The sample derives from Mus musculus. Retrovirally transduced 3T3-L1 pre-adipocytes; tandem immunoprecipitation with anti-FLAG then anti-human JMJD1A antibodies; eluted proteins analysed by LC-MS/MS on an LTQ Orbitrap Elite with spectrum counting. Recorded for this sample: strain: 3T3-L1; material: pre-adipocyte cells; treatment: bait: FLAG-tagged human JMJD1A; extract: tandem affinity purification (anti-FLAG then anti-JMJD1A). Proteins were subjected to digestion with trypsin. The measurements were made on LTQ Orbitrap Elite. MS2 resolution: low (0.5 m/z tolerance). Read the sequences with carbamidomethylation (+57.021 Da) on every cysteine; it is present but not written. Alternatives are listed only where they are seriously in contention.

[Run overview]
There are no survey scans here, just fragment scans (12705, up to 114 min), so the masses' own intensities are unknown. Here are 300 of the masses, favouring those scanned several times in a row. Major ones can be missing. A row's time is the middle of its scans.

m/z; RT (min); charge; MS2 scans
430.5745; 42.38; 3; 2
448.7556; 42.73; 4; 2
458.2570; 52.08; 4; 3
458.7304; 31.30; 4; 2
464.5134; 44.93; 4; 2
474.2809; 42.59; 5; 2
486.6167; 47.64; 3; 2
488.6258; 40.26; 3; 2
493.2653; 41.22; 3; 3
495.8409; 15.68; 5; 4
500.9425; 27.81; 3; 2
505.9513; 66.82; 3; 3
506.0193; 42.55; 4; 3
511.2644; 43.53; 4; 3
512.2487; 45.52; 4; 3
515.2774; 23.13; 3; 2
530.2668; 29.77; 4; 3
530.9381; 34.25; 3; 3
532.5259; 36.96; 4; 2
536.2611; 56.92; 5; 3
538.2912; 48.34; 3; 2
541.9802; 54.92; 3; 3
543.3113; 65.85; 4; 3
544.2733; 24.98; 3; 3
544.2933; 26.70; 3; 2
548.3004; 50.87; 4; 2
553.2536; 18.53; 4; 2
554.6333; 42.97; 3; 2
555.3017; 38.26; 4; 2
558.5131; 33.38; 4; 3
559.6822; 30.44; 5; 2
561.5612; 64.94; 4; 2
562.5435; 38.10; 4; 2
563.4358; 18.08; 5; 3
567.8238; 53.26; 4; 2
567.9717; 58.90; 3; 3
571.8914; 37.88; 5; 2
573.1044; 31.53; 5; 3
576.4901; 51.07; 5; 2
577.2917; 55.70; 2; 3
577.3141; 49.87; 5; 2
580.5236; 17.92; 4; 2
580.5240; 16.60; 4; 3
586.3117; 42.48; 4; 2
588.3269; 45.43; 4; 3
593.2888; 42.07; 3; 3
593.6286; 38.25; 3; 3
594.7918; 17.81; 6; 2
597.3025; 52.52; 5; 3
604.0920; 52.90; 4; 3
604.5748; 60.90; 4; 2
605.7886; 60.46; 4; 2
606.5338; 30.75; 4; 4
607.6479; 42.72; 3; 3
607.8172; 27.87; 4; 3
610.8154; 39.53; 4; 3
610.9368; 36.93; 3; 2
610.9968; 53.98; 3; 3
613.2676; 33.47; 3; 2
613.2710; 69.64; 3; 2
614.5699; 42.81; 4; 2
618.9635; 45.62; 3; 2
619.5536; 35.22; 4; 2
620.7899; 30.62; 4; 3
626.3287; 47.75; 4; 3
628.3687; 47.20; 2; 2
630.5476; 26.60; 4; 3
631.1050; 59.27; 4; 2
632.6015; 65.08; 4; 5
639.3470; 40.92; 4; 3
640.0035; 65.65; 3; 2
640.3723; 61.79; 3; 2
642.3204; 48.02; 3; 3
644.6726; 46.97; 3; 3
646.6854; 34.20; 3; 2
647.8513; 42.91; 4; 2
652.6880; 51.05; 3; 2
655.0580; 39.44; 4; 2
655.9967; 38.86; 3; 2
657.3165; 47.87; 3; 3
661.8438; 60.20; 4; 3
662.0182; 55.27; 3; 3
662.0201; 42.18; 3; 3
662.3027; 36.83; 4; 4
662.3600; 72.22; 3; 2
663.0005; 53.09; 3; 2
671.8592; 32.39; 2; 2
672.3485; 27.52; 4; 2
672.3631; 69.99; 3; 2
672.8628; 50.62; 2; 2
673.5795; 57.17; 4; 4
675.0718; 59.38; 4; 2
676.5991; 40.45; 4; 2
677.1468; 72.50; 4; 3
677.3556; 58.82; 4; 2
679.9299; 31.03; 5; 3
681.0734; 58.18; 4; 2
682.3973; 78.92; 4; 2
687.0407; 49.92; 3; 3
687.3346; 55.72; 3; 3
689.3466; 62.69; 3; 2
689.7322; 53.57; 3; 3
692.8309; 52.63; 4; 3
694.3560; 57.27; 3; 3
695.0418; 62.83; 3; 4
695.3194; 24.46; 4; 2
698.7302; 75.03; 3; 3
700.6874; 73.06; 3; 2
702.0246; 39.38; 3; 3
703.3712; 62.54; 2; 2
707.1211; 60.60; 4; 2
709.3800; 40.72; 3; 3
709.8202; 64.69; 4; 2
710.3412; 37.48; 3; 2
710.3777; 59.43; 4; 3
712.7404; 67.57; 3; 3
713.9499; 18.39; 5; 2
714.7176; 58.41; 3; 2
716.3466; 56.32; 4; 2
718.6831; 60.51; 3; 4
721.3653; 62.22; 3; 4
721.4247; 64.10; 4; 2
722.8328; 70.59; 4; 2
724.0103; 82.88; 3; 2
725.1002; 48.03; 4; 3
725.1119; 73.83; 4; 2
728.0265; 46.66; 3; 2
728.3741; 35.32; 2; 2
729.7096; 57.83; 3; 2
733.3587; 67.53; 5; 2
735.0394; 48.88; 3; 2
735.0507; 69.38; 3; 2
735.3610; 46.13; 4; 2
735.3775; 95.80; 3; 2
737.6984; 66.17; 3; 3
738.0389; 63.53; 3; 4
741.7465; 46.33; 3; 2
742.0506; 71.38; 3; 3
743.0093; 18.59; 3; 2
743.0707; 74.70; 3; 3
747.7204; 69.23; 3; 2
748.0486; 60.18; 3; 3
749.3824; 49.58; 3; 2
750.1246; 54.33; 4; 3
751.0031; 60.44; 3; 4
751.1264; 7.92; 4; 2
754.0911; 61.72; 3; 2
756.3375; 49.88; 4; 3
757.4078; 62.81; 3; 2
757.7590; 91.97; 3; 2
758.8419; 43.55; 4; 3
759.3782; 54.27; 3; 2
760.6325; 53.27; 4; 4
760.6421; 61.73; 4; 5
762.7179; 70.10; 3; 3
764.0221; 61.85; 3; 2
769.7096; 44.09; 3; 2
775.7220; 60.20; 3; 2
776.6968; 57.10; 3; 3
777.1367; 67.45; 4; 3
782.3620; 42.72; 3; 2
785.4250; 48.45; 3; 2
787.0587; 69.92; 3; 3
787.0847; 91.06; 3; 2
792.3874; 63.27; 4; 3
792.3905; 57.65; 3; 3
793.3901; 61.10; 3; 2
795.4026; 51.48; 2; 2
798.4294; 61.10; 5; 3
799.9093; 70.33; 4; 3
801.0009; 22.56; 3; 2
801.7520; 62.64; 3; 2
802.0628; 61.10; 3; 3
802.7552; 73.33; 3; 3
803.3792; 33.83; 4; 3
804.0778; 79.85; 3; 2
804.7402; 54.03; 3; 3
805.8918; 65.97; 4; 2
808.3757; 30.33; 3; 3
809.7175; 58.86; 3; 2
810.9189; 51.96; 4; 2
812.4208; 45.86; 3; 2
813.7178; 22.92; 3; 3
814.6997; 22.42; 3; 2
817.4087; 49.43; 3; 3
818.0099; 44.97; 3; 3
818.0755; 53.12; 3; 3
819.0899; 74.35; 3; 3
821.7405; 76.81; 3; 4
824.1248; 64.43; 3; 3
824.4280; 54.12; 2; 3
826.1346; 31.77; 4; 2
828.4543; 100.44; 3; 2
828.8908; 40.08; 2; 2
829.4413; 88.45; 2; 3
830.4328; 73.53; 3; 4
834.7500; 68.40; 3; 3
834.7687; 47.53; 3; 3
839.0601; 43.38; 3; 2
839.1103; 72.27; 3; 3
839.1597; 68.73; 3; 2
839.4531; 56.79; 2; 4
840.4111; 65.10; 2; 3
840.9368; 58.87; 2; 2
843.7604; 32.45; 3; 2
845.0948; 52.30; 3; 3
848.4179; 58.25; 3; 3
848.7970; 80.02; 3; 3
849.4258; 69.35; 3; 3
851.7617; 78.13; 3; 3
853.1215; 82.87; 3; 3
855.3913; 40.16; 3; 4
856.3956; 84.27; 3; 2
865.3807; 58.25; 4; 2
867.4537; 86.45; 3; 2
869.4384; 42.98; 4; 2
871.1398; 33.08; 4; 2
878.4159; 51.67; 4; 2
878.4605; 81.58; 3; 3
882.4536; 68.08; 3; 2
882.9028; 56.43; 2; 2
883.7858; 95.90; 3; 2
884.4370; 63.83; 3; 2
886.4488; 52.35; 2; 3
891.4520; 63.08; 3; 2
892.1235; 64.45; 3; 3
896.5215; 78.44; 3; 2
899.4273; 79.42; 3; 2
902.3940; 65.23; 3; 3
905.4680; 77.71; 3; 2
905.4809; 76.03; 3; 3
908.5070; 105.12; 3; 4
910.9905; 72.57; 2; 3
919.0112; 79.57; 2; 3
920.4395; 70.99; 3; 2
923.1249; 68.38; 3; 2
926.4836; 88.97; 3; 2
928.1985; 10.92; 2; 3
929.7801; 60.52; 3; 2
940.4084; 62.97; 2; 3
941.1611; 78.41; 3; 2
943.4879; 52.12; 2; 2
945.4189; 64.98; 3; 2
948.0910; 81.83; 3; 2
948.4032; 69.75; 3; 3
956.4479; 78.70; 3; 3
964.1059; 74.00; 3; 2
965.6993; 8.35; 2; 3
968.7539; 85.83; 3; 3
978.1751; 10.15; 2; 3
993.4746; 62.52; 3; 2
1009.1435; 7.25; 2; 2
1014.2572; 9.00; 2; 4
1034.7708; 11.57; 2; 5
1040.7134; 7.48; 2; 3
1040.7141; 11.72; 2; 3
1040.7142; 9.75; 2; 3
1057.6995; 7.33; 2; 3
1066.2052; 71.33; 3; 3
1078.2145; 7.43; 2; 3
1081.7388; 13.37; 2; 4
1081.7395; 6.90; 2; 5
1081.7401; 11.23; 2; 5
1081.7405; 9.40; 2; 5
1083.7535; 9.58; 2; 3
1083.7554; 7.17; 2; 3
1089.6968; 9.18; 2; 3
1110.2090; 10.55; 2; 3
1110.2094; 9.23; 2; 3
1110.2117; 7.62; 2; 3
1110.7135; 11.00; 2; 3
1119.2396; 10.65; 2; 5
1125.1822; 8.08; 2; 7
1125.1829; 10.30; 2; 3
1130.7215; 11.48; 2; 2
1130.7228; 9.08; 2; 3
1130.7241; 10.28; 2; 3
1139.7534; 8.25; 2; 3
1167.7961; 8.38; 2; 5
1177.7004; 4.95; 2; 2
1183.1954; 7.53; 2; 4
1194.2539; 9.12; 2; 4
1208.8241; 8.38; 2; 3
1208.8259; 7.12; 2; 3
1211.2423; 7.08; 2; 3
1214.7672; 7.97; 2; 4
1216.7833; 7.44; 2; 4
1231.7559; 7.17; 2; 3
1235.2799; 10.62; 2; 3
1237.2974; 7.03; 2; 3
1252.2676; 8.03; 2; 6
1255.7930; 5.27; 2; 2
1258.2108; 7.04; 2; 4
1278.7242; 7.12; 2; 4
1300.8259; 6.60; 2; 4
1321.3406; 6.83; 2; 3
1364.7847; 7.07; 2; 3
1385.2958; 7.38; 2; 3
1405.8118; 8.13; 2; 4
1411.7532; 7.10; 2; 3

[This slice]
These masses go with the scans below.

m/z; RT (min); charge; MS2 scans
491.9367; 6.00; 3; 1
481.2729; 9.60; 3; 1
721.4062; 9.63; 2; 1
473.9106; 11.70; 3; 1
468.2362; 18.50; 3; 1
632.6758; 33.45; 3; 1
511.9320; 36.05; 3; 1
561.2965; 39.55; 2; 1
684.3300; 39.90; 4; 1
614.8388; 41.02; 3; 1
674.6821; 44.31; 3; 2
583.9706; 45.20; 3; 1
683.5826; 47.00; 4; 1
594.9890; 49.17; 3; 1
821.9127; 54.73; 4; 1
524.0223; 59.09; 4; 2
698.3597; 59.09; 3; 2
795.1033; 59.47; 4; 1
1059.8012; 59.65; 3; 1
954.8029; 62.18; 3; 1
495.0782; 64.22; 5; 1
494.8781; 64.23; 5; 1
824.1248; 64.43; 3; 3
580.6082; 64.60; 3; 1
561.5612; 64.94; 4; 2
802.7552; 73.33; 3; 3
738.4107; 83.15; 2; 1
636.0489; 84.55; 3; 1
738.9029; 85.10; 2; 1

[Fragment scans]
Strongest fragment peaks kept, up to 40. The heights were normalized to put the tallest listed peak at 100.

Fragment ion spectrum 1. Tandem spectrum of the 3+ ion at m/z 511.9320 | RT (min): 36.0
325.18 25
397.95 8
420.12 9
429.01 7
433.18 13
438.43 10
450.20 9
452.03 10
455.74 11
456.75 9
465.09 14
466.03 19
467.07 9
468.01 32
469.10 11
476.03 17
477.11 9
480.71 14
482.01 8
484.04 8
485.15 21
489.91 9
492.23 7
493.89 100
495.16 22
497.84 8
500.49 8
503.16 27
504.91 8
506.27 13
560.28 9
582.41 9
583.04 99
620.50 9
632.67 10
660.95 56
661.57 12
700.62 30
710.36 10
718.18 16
Peak assignments: y_8(2+) 468.01; y_10(2+) 583.04; y_11(2+) 632.67; y_12(2+) 660.95; y_13(2+) 718.18; b_5 485.15; b_9(2+) 429.01; prec-18(3+) 506.27
Shortlist:
1. VNGVDDAANFRTVR (fairly confident)

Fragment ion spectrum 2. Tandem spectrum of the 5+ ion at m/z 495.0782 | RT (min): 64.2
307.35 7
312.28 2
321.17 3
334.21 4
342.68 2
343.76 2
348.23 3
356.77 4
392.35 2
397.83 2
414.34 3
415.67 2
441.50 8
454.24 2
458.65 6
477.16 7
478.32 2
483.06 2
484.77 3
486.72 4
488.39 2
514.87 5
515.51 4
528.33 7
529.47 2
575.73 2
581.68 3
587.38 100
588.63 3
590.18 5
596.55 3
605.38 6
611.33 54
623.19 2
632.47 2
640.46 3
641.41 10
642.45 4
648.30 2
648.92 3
Peak assignments: y_8(2+) 441.50; y_15(3+) 587.38; b_5 528.33; b_6 641.41; b_6 iso1 642.45
Shortlist:
1. DGKLNLASRLPNYFVRPDLGPK via the M+1 peak (fairly confident)

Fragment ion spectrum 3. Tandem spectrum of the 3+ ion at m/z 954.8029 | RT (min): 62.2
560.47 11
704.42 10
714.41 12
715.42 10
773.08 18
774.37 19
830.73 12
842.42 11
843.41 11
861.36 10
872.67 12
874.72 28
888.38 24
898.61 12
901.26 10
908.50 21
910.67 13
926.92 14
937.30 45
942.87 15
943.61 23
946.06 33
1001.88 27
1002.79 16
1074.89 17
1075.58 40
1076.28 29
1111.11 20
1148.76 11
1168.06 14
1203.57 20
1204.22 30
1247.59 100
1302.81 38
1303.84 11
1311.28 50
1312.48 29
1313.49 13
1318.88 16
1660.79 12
Peak assignments: y_4 560.47; y_7 872.67; y_13(2+) 773.08; y_14(2+) 830.73; y_15(2+) 888.38; y_17(2+) 1001.88; y_18(2+) 1074.89; y_22(2+) 1247.59; y_23(2+) 1311.28; y_23(3+) 874.72; b_7 714.41; b_8 861.36; b_17(2+) 946.06; b_14-18(2+) 774.37; b_17-18(2+) 937.30; b_11 or y_21(2+) 1203.57
Shortlist:
1. LQQSGEAFVQDDSCVNIVAQLPKCR (fairly confident)

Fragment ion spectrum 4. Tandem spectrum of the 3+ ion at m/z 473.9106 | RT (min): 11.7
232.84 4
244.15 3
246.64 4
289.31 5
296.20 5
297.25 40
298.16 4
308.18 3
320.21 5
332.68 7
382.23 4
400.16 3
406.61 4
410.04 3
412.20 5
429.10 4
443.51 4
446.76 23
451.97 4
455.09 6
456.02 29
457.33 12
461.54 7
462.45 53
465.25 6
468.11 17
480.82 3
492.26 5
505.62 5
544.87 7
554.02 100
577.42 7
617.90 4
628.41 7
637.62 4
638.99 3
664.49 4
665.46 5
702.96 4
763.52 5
Peak assignments: y_5 577.42; y_6 664.49; y_6(2+) 332.68; y_7 763.52; y_7(2+) 382.23; y_8(2+) 456.02; y_10(2+) 554.02; y_11(2+) 617.90; y_8-18(2+) 446.76; b_3-17 297.25; prec-18(3+) 468.11
Shortlist:
1. QGQPVM(+15.99)VSGVHHK (confident)

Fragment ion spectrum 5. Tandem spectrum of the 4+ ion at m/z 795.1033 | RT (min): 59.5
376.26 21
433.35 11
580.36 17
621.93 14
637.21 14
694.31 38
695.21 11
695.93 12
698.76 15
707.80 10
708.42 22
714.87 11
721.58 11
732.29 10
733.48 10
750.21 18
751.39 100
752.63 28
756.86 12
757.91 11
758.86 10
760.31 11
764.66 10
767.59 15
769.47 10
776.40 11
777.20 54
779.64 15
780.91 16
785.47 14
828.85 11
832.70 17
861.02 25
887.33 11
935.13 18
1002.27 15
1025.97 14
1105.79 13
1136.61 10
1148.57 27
Peak assignments: y_4 376.26; y_5 433.35; y_6 580.36; y_7 637.21; y_8 694.31; y_9 751.39; y_22(2+) 887.33; b_13(2+) 621.93; b_18(2+) 832.70; b_19(2+) 861.02; b_23-18(2+) 1025.97; b_26-18(2+) 1148.57; b_16(2+) or a_9 760.31; y_8 iso1 695.21
Shortlist:
1. VCGRGGGGSFGYSYGGGSGGGFSASSLGGGFGGGSR (fairly confident)

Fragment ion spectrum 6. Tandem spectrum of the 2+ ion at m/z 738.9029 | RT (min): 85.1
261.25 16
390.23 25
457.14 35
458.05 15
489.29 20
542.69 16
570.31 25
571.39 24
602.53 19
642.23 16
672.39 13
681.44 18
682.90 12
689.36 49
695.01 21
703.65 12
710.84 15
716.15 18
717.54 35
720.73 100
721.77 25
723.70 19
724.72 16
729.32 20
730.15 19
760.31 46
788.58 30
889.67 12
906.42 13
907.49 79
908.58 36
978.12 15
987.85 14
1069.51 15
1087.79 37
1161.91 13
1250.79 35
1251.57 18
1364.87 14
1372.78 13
Peak assignments: y_2 261.25; y_3 390.23; y_4 489.29; y_5 602.53; y_6 689.36; y_7 760.31; y_8 907.49; y_11 1250.79; b_4 457.14; b_5 570.31; b_6 717.54; b_7 788.58; b_10 1087.79; y_6-17 672.39; b_10-18 1069.51; b_4 iso1 458.05; y_8 iso1 908.58
Shortlist:
1. ILDDIFASLVQ(+0.98)NK (leaning)
2. ILDDIFASLVQN(+0.98)K (doubtful)
The site of the modification is ambiguous.

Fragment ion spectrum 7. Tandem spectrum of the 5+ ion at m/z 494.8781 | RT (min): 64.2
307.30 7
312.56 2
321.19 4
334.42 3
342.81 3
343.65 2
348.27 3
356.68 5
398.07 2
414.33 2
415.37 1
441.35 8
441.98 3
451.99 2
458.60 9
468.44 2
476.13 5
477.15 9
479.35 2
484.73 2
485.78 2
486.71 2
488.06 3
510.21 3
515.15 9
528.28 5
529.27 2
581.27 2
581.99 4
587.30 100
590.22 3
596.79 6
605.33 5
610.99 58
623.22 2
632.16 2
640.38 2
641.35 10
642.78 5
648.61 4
Peak assignments: y_8(2+) 441.35; y_9(2+) 515.15; y_15(3+) 587.30; y_16(3+) 610.99; b_5 528.28; b_6 641.35
Shortlist:
1. DGKLNLASRLPNYFVRPDLGPK (fairly confident)

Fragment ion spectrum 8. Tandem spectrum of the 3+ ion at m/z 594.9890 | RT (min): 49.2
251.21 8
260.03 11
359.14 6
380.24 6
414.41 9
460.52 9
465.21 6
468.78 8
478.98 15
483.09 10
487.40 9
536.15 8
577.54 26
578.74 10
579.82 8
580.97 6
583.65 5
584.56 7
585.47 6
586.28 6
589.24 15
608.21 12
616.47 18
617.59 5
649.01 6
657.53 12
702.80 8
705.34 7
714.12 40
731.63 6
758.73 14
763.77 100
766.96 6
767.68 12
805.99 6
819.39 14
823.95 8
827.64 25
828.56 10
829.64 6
Peak assignments: y_4(2+) 260.03; y_7 827.64; y_7(2+) 414.41; y_8(2+) 483.09; y_12(2+) 702.80; y_12(3+) 468.78; y_13(2+) 766.96; y_14(2+) 823.95; b_2 251.21; b_3 380.24; b_7 819.39; b_8(2+) 478.98; y_7 iso1 828.56
Shortlist:
1. HLEINPDHPIVETLR (leaning)

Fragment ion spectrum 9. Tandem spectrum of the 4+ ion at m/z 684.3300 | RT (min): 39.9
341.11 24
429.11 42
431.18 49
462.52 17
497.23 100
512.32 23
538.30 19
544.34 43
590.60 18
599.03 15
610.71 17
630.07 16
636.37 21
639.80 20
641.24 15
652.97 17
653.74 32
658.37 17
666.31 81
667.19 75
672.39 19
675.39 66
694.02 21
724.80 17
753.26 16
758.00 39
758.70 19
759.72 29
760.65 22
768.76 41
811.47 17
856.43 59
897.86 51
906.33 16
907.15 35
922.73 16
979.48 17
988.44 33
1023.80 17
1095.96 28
Peak assignments: y_3 431.18; y_4 544.34; y_5 672.39; y_7 922.73; y_8(2+) 512.32; b_7(2+) 429.11; b_13(2+) 758.00; b_14(3+) 538.30; b_16(2+) 906.33; b_17(2+) 988.44; b_19(2+) 1095.96; b_20(3+) 768.76; y_20(3+) or b_21(3+) 811.47
Shortlist:
1. DDARVYHDPSTQEPVTYSQLQQR via the M+1 peak (fairly confident)

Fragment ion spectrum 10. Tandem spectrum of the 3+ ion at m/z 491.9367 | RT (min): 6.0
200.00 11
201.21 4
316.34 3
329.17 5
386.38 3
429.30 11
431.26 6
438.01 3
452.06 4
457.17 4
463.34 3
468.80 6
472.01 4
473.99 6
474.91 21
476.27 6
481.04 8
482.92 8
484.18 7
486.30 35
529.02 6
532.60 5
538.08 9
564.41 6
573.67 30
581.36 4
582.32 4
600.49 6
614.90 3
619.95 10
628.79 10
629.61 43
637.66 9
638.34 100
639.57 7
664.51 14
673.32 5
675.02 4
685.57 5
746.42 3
Peak assignments: y_7(2+) 429.30; b_11(2+) 600.49; b_12(2+) 664.51; prec-18(3+) 486.30
Shortlist:
1. GSVEEDILERAKK (tentative)

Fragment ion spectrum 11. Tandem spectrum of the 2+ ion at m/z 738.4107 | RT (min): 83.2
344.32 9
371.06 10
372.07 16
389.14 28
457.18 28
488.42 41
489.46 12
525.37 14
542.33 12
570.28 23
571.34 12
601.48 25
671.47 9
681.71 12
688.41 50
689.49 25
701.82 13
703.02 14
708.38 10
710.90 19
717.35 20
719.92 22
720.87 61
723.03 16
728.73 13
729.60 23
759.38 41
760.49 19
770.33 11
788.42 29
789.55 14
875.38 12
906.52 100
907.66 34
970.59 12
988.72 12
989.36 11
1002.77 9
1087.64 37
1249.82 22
Peak assignments: y_3 389.14; y_4 488.42; y_5 601.48; y_6 688.41; y_7 759.38; y_8 906.52; b_4 457.18; b_5 570.28; b_6 717.35; b_7 788.42; b_8 875.38; b_10 1087.64; b_7-18 770.33; b_9-18 970.59; a_5 542.33; prec-18(2+) 729.60; y_4 iso1 489.46; y_6 iso1 689.49; y_7 iso1 760.49; b_7 iso1 789.55; y_8 iso1 907.66
Shortlist:
1. ILDDIFASLVQNK (confident)

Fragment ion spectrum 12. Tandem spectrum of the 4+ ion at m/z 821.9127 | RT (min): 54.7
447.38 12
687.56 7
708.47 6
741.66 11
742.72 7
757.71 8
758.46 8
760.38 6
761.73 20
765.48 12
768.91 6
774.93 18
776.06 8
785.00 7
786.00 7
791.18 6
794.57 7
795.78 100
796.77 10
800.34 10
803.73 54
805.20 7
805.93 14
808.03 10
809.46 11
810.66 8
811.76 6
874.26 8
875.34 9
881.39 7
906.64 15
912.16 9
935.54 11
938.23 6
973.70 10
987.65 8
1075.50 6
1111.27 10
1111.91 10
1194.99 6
Peak assignments: no ion series assigned
Shortlist: none found

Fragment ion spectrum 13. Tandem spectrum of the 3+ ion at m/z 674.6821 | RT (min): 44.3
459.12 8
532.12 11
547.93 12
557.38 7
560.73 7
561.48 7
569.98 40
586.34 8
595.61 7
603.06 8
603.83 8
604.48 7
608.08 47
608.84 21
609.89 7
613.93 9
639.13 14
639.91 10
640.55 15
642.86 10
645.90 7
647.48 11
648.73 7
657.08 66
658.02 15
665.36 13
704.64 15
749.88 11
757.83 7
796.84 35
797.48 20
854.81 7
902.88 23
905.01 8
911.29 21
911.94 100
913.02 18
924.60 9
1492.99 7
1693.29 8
Peak assignments: no ion series assigned
Shortlist: no confident match

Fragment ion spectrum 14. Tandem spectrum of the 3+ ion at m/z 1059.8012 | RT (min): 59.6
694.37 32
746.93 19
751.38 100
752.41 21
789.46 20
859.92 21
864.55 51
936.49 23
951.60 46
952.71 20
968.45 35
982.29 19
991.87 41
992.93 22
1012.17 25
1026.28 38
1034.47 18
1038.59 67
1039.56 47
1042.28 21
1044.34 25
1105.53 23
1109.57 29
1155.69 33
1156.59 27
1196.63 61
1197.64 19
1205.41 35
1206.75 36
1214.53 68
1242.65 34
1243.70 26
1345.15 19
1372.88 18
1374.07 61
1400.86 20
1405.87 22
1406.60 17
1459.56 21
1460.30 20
Peak assignments: y_8 694.37; y_9 751.38; y_10 864.55; y_11 951.60; y_12 1038.59; y_13 1109.57; y_14 1196.63; y_16 1400.86; y_23(2+) 968.45; y_24(2+) 1012.17; y_34(2+) 1459.56; b_12 1155.69; b_14 1405.87; b_22(2+) 991.87; b_23-18(2+) 1026.28; b_13 or b_28(2+) 1242.65; y_9 iso1 752.41; y_11 iso1 952.71; y_12 iso1 1039.56; b_12 iso1 1156.59; y_14 iso1 1197.64
Shortlist:
1. VCGRGGGGSFGYSYGGGSGGGFSASSLGGGFGGGSR (fairly confident)

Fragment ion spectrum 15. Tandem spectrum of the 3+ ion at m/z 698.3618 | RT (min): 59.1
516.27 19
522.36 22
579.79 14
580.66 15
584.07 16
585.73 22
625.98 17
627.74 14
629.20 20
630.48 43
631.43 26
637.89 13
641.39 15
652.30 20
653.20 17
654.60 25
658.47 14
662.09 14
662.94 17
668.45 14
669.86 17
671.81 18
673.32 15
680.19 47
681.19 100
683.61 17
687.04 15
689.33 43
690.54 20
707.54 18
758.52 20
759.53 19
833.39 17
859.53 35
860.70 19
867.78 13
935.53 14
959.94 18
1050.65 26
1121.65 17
Peak assignments: y_4 516.27; y_5 630.48; y_6 758.52; y_7 859.53; y_9(2+) 522.36; y_10(2+) 579.79; y_14(2+) 833.39; b_6 707.54; b_8 935.53; b_9 1050.65; b_10 1121.65; b_12(2+) 668.45; b_6-18 689.33; y_7 iso1 860.70
Shortlist:
1. SGRQYDIDDAITKNLIDR (confident)

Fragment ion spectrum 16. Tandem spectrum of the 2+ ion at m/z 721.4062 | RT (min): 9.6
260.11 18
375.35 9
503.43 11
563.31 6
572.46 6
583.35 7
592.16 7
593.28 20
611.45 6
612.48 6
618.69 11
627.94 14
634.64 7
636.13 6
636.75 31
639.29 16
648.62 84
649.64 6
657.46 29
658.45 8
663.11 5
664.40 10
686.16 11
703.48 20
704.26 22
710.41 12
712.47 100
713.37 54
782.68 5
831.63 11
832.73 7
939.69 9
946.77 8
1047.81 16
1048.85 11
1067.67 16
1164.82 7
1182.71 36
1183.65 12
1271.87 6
Peak assignments: y_2 260.11; y_3 375.35; y_4 503.43; y_7 831.63; y_8 946.77; y_9 1047.81; y_11 1271.87; y_11(2+) 636.75; y_12(2+) 686.16; b_6 611.45; b_7 710.41; b_9 939.69; b_10 1067.67; b_11 1182.71; b_12(2+) 648.62; b_11-18 1164.82; a_6 583.35; b_6-18 or y_10(2+) 593.28; prec-18(2+) 712.47; y_7 iso1 832.73; y_9 iso1 1048.85; b_11 iso1 1183.65
Shortlist:
1. AVSHTDVTKKDLK (confident)

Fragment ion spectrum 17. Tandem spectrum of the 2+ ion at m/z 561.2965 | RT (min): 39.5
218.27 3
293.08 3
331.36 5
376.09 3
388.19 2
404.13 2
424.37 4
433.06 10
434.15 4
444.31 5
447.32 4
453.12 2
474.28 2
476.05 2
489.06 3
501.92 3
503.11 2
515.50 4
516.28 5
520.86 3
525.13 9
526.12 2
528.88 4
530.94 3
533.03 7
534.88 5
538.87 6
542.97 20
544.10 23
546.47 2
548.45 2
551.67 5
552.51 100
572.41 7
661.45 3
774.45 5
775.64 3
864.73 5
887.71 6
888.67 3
Peak assignments: y_2 218.27; y_3 331.36; y_4 444.31; y_5 572.41; y_7 864.73; y_7(2+) 433.06; b_3-17 404.13; b_5-17 661.45; b_6-17 774.45; prec-18(2+) 552.51; b_6-17 iso1 775.64
Shortlist:
1. QEYEQLIAK (fairly confident)

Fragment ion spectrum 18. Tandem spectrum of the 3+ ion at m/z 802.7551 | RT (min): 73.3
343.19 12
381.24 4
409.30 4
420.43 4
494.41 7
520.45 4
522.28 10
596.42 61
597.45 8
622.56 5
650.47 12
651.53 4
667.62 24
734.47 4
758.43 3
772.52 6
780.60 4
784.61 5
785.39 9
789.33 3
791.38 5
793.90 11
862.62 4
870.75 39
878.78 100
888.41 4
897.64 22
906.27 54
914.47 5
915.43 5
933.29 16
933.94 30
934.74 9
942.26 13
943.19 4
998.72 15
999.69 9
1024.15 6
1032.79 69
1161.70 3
Peak assignments: y_6 596.42; y_7 667.62; y_8 780.60; b_9 998.72; b_10 1161.70; b_15(2+) 870.75; b_16(2+) 906.27; b_19(2+) 1032.79; y_3 or b_4-18 343.19; y_7-17 or y_17(3+) 650.47; y_6 iso1 597.45; b_9 iso1 999.69
Shortlist:
1. SDASPKLWIYYTSNLAPGVPAR (fairly confident)

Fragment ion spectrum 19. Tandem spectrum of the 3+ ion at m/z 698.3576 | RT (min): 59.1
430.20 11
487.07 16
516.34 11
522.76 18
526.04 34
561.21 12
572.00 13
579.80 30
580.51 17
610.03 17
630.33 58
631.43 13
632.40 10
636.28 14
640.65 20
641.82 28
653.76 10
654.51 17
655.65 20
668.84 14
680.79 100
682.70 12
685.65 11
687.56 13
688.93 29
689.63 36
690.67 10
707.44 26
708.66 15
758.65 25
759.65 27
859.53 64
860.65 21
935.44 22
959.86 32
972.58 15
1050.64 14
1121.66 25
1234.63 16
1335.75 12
Same precursor as scan 15 and at about the same time. Shared peaks include scan 15's b_9, b_10, y_4, y_5, y_6, y_7, y_9(2+) and y_10(2+).
Peak assignments: y_4 516.34; y_5 630.33; y_6 758.65; y_7 859.53; y_7(2+) 430.20; y_8 972.58; y_8(2+) 487.07; y_9(2+) 522.76; y_10(2+) 579.80; b_6 707.44; b_8 935.44; b_9 1050.64; b_9(2+) 526.04; b_10 1121.66; b_10(2+) 561.21; b_11 1234.63; b_12 1335.75; b_17(2+) 959.86; b_17(3+) 640.65; y_5 iso1 631.43; y_7 iso1 860.65
Shortlist:
1. SGRQYDIDDAITKNLIDR (confident)

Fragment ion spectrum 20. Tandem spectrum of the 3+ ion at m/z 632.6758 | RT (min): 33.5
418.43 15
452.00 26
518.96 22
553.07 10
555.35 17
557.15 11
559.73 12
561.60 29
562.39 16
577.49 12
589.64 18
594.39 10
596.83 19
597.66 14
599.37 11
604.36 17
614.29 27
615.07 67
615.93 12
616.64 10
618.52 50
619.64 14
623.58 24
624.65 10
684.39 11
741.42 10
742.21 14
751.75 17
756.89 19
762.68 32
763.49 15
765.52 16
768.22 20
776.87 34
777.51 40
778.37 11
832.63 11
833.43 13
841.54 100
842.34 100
Peak assignments: y_4 418.43; y_6 618.52; y_7 765.52; y_8(2+) 452.00; y_14(2+) 776.87; y_15(2+) 841.54; y_6 iso1 619.64
Shortlist:
1. TLEANTHVKHFSLAATR (fairly confident)

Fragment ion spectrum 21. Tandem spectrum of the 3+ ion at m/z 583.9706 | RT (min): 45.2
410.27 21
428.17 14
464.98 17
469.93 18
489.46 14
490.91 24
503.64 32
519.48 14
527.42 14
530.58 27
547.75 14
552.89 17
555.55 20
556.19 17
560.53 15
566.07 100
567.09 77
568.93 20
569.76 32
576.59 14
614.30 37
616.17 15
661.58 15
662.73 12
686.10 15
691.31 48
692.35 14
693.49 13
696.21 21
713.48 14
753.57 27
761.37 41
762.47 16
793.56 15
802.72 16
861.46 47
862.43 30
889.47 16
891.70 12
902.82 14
Peak assignments: y_6 691.31; y_8 861.46; y_10(2+) 568.93; b_6 614.30; b_7 761.37; b_8 889.47; b_10(2+) 530.58; b_15-18(2+) 793.56; y_6 iso1 692.35; b_7 iso1 762.47; y_8 iso1 862.43
Shortlist:
1. AGAEREFKGLGDCLVK (leaning)

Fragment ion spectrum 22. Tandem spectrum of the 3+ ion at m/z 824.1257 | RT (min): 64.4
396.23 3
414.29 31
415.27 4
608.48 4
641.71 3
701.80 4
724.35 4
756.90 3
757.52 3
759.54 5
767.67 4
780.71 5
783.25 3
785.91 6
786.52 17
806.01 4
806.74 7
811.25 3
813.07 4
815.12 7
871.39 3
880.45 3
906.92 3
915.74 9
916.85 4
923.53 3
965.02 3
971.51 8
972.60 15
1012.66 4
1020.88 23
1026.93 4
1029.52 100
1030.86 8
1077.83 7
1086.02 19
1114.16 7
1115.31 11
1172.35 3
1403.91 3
Peak assignments: y_4 414.29; y_12(2+) 701.80; y_16(2+) 915.74; b_17(2+) 971.51; b_20(2+) 1114.16; y_6-18 608.48; b_14-18(2+) 786.52; b_18-17(2+) or y_18-17(2+) 1020.88; y_18(2+) or b_18(2+) 1029.52; y_19(2+) or b_19(2+) 1086.02; y_4 iso1 415.27
Shortlist:
1. DGKLNLASRLPNYFVRPDLGPK (fairly confident)

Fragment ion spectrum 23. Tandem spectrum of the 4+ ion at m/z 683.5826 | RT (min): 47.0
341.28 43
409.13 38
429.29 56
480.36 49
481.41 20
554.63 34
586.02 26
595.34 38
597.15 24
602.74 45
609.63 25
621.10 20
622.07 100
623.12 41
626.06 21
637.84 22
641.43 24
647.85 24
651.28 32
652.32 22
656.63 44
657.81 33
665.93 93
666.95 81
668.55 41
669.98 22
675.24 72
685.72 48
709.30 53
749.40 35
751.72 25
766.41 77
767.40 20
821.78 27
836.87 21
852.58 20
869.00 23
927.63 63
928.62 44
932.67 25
Peak assignments: no ion series assigned
Shortlist: unidentified

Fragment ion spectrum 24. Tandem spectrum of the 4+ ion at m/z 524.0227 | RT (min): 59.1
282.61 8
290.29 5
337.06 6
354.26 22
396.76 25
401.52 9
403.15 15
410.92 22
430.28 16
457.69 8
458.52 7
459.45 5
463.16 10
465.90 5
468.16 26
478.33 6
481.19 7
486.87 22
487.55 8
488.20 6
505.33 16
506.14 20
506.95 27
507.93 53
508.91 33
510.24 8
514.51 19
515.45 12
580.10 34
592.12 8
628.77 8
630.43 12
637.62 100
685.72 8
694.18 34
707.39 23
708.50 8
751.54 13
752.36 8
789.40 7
Same neutral mass as scan 15, at another charge and at about the same time. Shared peaks include that scan's b_6, y_5 and y_10(2+).
Peak assignments: y_2 290.29; y_3 403.15; y_5 630.43; y_7(2+) 430.28; y_8(2+) 486.87; y_10(2+) 580.10; y_11(2+) 637.62; y_12(2+) 694.18; y_12(3+) 463.16; y_13(2+) 751.54; b_5 592.12; b_6 707.39; b_6(2+) 354.26; b_7(2+) 410.92; b_8(2+) 468.16; b_14(2+) 789.40; b_6 iso1 708.50
Shortlist:
1. SGRQYDIDDAITKNLIDR (confident)

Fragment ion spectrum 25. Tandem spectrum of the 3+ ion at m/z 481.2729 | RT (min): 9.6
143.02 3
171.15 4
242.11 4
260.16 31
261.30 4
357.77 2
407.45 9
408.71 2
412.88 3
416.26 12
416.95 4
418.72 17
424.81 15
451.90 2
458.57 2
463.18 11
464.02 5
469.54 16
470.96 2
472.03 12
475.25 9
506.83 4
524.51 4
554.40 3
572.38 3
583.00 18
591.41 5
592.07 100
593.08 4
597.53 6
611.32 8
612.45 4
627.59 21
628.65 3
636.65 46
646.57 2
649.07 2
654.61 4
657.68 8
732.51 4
Same neutral mass as scan 16, at another charge and at about the same time. Recurring here: that scan's b_6, y_2 and y_11(2+).
Peak assignments: y_2 260.16; y_6 732.51; y_7(2+) 416.26; y_9(2+) 524.51; y_11(2+) 636.65; y_11(3+) 424.81; b_2 171.15; b_6 611.32; b_11(2+) 592.07; y_7-18(2+) 407.45; y_11-18(2+) 627.59; y_11-18(3+) 418.72; b_11-18(2+) 583.00; prec-18(3+) 475.25
Shortlist:
1. AVSHTDVTKKDLK (confident)

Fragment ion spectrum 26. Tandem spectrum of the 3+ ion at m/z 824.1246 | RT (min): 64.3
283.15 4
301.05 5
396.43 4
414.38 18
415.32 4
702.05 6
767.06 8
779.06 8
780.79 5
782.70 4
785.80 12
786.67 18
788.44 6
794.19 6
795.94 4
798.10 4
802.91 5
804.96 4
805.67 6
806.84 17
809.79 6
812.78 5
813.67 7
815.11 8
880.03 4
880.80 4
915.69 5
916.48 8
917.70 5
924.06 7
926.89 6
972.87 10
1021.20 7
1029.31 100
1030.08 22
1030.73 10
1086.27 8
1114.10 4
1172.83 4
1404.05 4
Same precursor as scan 22 and at about the same time. Recurring here: that scan's b_20(2+), y_12(2+) and y_16(2+).
Peak assignments: y_12(2+) 702.05; y_15(2+) 880.03; y_16(2+) 915.69; y_20(3+) 767.06; y_21(3+) 785.80; b_20(2+) 1114.10; b_14-18(2+) 786.67; y_4 or b_4 414.38; y_18(2+) or b_18(2+) 1029.31
Shortlist:
1. DGKLNLASRLPNYFVRPDLGPK (fairly confident)

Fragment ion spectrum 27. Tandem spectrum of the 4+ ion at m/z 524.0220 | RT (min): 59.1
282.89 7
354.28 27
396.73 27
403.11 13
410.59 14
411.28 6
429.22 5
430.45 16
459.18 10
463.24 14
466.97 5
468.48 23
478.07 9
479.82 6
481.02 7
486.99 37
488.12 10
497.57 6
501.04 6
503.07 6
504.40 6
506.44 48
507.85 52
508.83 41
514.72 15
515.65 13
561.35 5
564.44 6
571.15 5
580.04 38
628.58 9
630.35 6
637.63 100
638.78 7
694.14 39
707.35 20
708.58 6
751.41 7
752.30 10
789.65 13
Same precursor as scan 24 and at about the same time. Recurring here: that scan's y_5, y_7(2+), y_8(2+), y_10(2+), y_11(2+), y_12(2+), y_12(3+) and y_13(2+).
Peak assignments: y_3 403.11; y_5 630.35; y_7(2+) 430.45; y_8(2+) 486.99; y_10(2+) 580.04; y_11(2+) 637.63; y_12(2+) 694.14; y_12(3+) 463.24; y_13(2+) 751.41; b_4 429.22; b_6 707.35; b_6(2+) 354.28; b_7(2+) 410.59; b_8(2+) 468.48; b_10(2+) 561.35; b_14(2+) 789.65; y_11-18(2+) 628.58
Shortlist:
1. SGRQYDIDDAITKNLIDR (confident)

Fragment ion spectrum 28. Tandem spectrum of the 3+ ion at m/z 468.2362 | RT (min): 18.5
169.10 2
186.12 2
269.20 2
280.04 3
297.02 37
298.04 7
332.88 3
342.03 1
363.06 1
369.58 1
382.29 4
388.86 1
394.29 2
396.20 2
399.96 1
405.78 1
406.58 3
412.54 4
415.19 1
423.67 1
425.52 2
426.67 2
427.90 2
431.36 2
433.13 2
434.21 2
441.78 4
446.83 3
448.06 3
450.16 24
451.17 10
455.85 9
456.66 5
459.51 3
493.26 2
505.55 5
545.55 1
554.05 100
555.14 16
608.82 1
Against scan 4, the neutral mass is about 17.02 Da lighter. Recurring here: scan 4's y_6(2+), y_7(2+), y_8(2+) and y_10(2+).
Peak assignments: y_6(2+) 332.88; y_7(2+) 382.29; y_8(2+) 455.85; y_9(2+) 505.55; y_10(2+) 554.05; b_2 169.10; b_3 297.02; b_4 394.29
Shortlist:
1. (-17.03)-QGQPVM(+15.99)VSGVHHK (fairly confident)

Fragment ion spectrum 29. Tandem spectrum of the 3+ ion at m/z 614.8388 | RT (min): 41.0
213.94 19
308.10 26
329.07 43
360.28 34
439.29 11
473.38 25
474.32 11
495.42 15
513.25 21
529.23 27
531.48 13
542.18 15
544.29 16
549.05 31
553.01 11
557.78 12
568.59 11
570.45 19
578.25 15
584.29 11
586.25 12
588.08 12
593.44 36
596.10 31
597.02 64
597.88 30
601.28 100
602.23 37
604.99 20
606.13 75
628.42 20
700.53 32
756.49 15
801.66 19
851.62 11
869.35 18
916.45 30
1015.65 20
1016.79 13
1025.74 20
Peak assignments: no ion series assigned
Shortlist: unidentified

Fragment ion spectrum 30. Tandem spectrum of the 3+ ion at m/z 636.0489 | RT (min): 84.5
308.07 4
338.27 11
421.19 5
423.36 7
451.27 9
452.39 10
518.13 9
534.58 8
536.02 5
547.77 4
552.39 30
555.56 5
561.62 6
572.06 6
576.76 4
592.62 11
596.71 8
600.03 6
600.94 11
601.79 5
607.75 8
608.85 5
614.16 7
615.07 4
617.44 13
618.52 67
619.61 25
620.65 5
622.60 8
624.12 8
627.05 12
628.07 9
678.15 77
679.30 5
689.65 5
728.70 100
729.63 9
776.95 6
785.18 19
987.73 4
Peak assignments: y_13(2+) 678.15; y_13(3+) 452.39; y_14(2+) 728.70; y_15(2+) 785.18; y_16(3+) 561.62; b_3 338.27; b_4 451.27; b_5 552.39; a_4 423.36
Shortlist:
1. (-17.03)-QLLLTPSAVVIVEDAKVK (tentative)

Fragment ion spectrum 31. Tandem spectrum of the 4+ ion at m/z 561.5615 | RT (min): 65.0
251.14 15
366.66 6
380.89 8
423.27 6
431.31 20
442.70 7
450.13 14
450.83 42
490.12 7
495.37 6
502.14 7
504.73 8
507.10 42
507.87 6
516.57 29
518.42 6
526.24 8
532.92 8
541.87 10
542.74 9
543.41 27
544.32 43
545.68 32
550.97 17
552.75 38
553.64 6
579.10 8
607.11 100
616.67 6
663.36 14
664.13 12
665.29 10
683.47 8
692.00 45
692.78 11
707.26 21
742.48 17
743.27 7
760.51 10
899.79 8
Peak assignments: y_9(2+) 507.10; y_11(2+) 607.11; y_12(2+) 663.36; y_12(3+) 442.70; y_13(2+) 692.00; y_14(2+) 742.48; y_14(3+) 495.37; b_6 760.51; b_6(2+) 380.89; b_7(2+) 431.31; b_9(2+) 516.57; b_11(2+) 616.67; b_4-17 502.14; b_10-18(2+) 550.97
Shortlist:
1. CRSDQLTGLSLLPLSEKAVR (fairly confident)

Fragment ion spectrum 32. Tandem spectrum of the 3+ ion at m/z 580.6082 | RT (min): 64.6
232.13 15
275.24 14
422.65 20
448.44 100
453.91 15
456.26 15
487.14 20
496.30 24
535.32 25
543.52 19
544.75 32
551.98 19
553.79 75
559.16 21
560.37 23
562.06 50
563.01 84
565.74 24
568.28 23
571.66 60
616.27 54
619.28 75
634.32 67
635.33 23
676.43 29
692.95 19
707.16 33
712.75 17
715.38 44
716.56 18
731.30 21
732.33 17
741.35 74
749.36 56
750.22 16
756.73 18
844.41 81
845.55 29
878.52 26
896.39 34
Peak assignments: y_5 634.32; y_6 749.36; y_7 896.39; y_9(2+) 563.01; y_12(2+) 756.73; b_4 456.26; b_5 616.27; b_6 715.38; b_7 844.41; b_7(2+) 422.65; b_8(2+) 496.30; b_9(2+) 553.79; y_4-18 559.16; y_6-18 731.30; b_9-18(2+) 544.75; y_5 iso1 635.33; b_6 iso1 716.56; y_6 iso1 750.22; b_7 iso1 845.55
Shortlist:
1. DLKVCVEFDGESWR (confident)

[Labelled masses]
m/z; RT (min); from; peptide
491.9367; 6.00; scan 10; GSVEEDILERAKK (uncertain)
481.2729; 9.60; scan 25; AVSHTDVTKKDLK
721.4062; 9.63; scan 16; AVSHTDVTKKDLK
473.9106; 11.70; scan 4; QGQPVM(+15.99)VSGVHHK
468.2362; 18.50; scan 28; (-17.03)-QGQPVM(+15.99)VSGVHHK
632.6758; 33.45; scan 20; TLEANTHVKHFSLAATR
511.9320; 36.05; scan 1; VNGVDDAANFRTVR
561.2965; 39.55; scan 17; QEYEQLIAK
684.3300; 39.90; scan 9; DDARVYHDPSTQEPVTYSQLQQR via the M+1 peak
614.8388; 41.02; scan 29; unknown
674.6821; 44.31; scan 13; unknown
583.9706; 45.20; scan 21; AGAEREFKGLGDCLVK (uncertain)
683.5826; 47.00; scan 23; unknown
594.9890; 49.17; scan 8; HLEINPDHPIVETLR (uncertain)
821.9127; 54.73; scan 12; unknown
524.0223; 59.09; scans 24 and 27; SGRQYDIDDAITKNLIDR
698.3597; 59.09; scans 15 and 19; SGRQYDIDDAITKNLIDR
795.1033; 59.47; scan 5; VCGRGGGGSFGYSYGGGSGGGFSASSLGGGFGGGSR
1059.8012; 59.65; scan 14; VCGRGGGGSFGYSYGGGSGGGFSASSLGGGFGGGSR
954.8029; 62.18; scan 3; LQQSGEAFVQDDSCVNIVAQLPKCR
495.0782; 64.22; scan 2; DGKLNLASRLPNYFVRPDLGPK via the M+1 peak
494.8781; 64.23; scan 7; DGKLNLASRLPNYFVRPDLGPK
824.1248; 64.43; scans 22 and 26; DGKLNLASRLPNYFVRPDLGPK
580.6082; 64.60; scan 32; DLKVCVEFDGESWR
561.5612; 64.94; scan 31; CRSDQLTGLSLLPLSEKAVR
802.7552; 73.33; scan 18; SDASPKLWIYYTSNLAPGVPAR
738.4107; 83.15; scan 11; ILDDIFASLVQNK
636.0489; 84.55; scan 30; (-17.03)-QLLLTPSAVVIVEDAKVK (uncertain)
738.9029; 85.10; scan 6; ILDDIFASLVQ(+0.98)NK (site uncertain)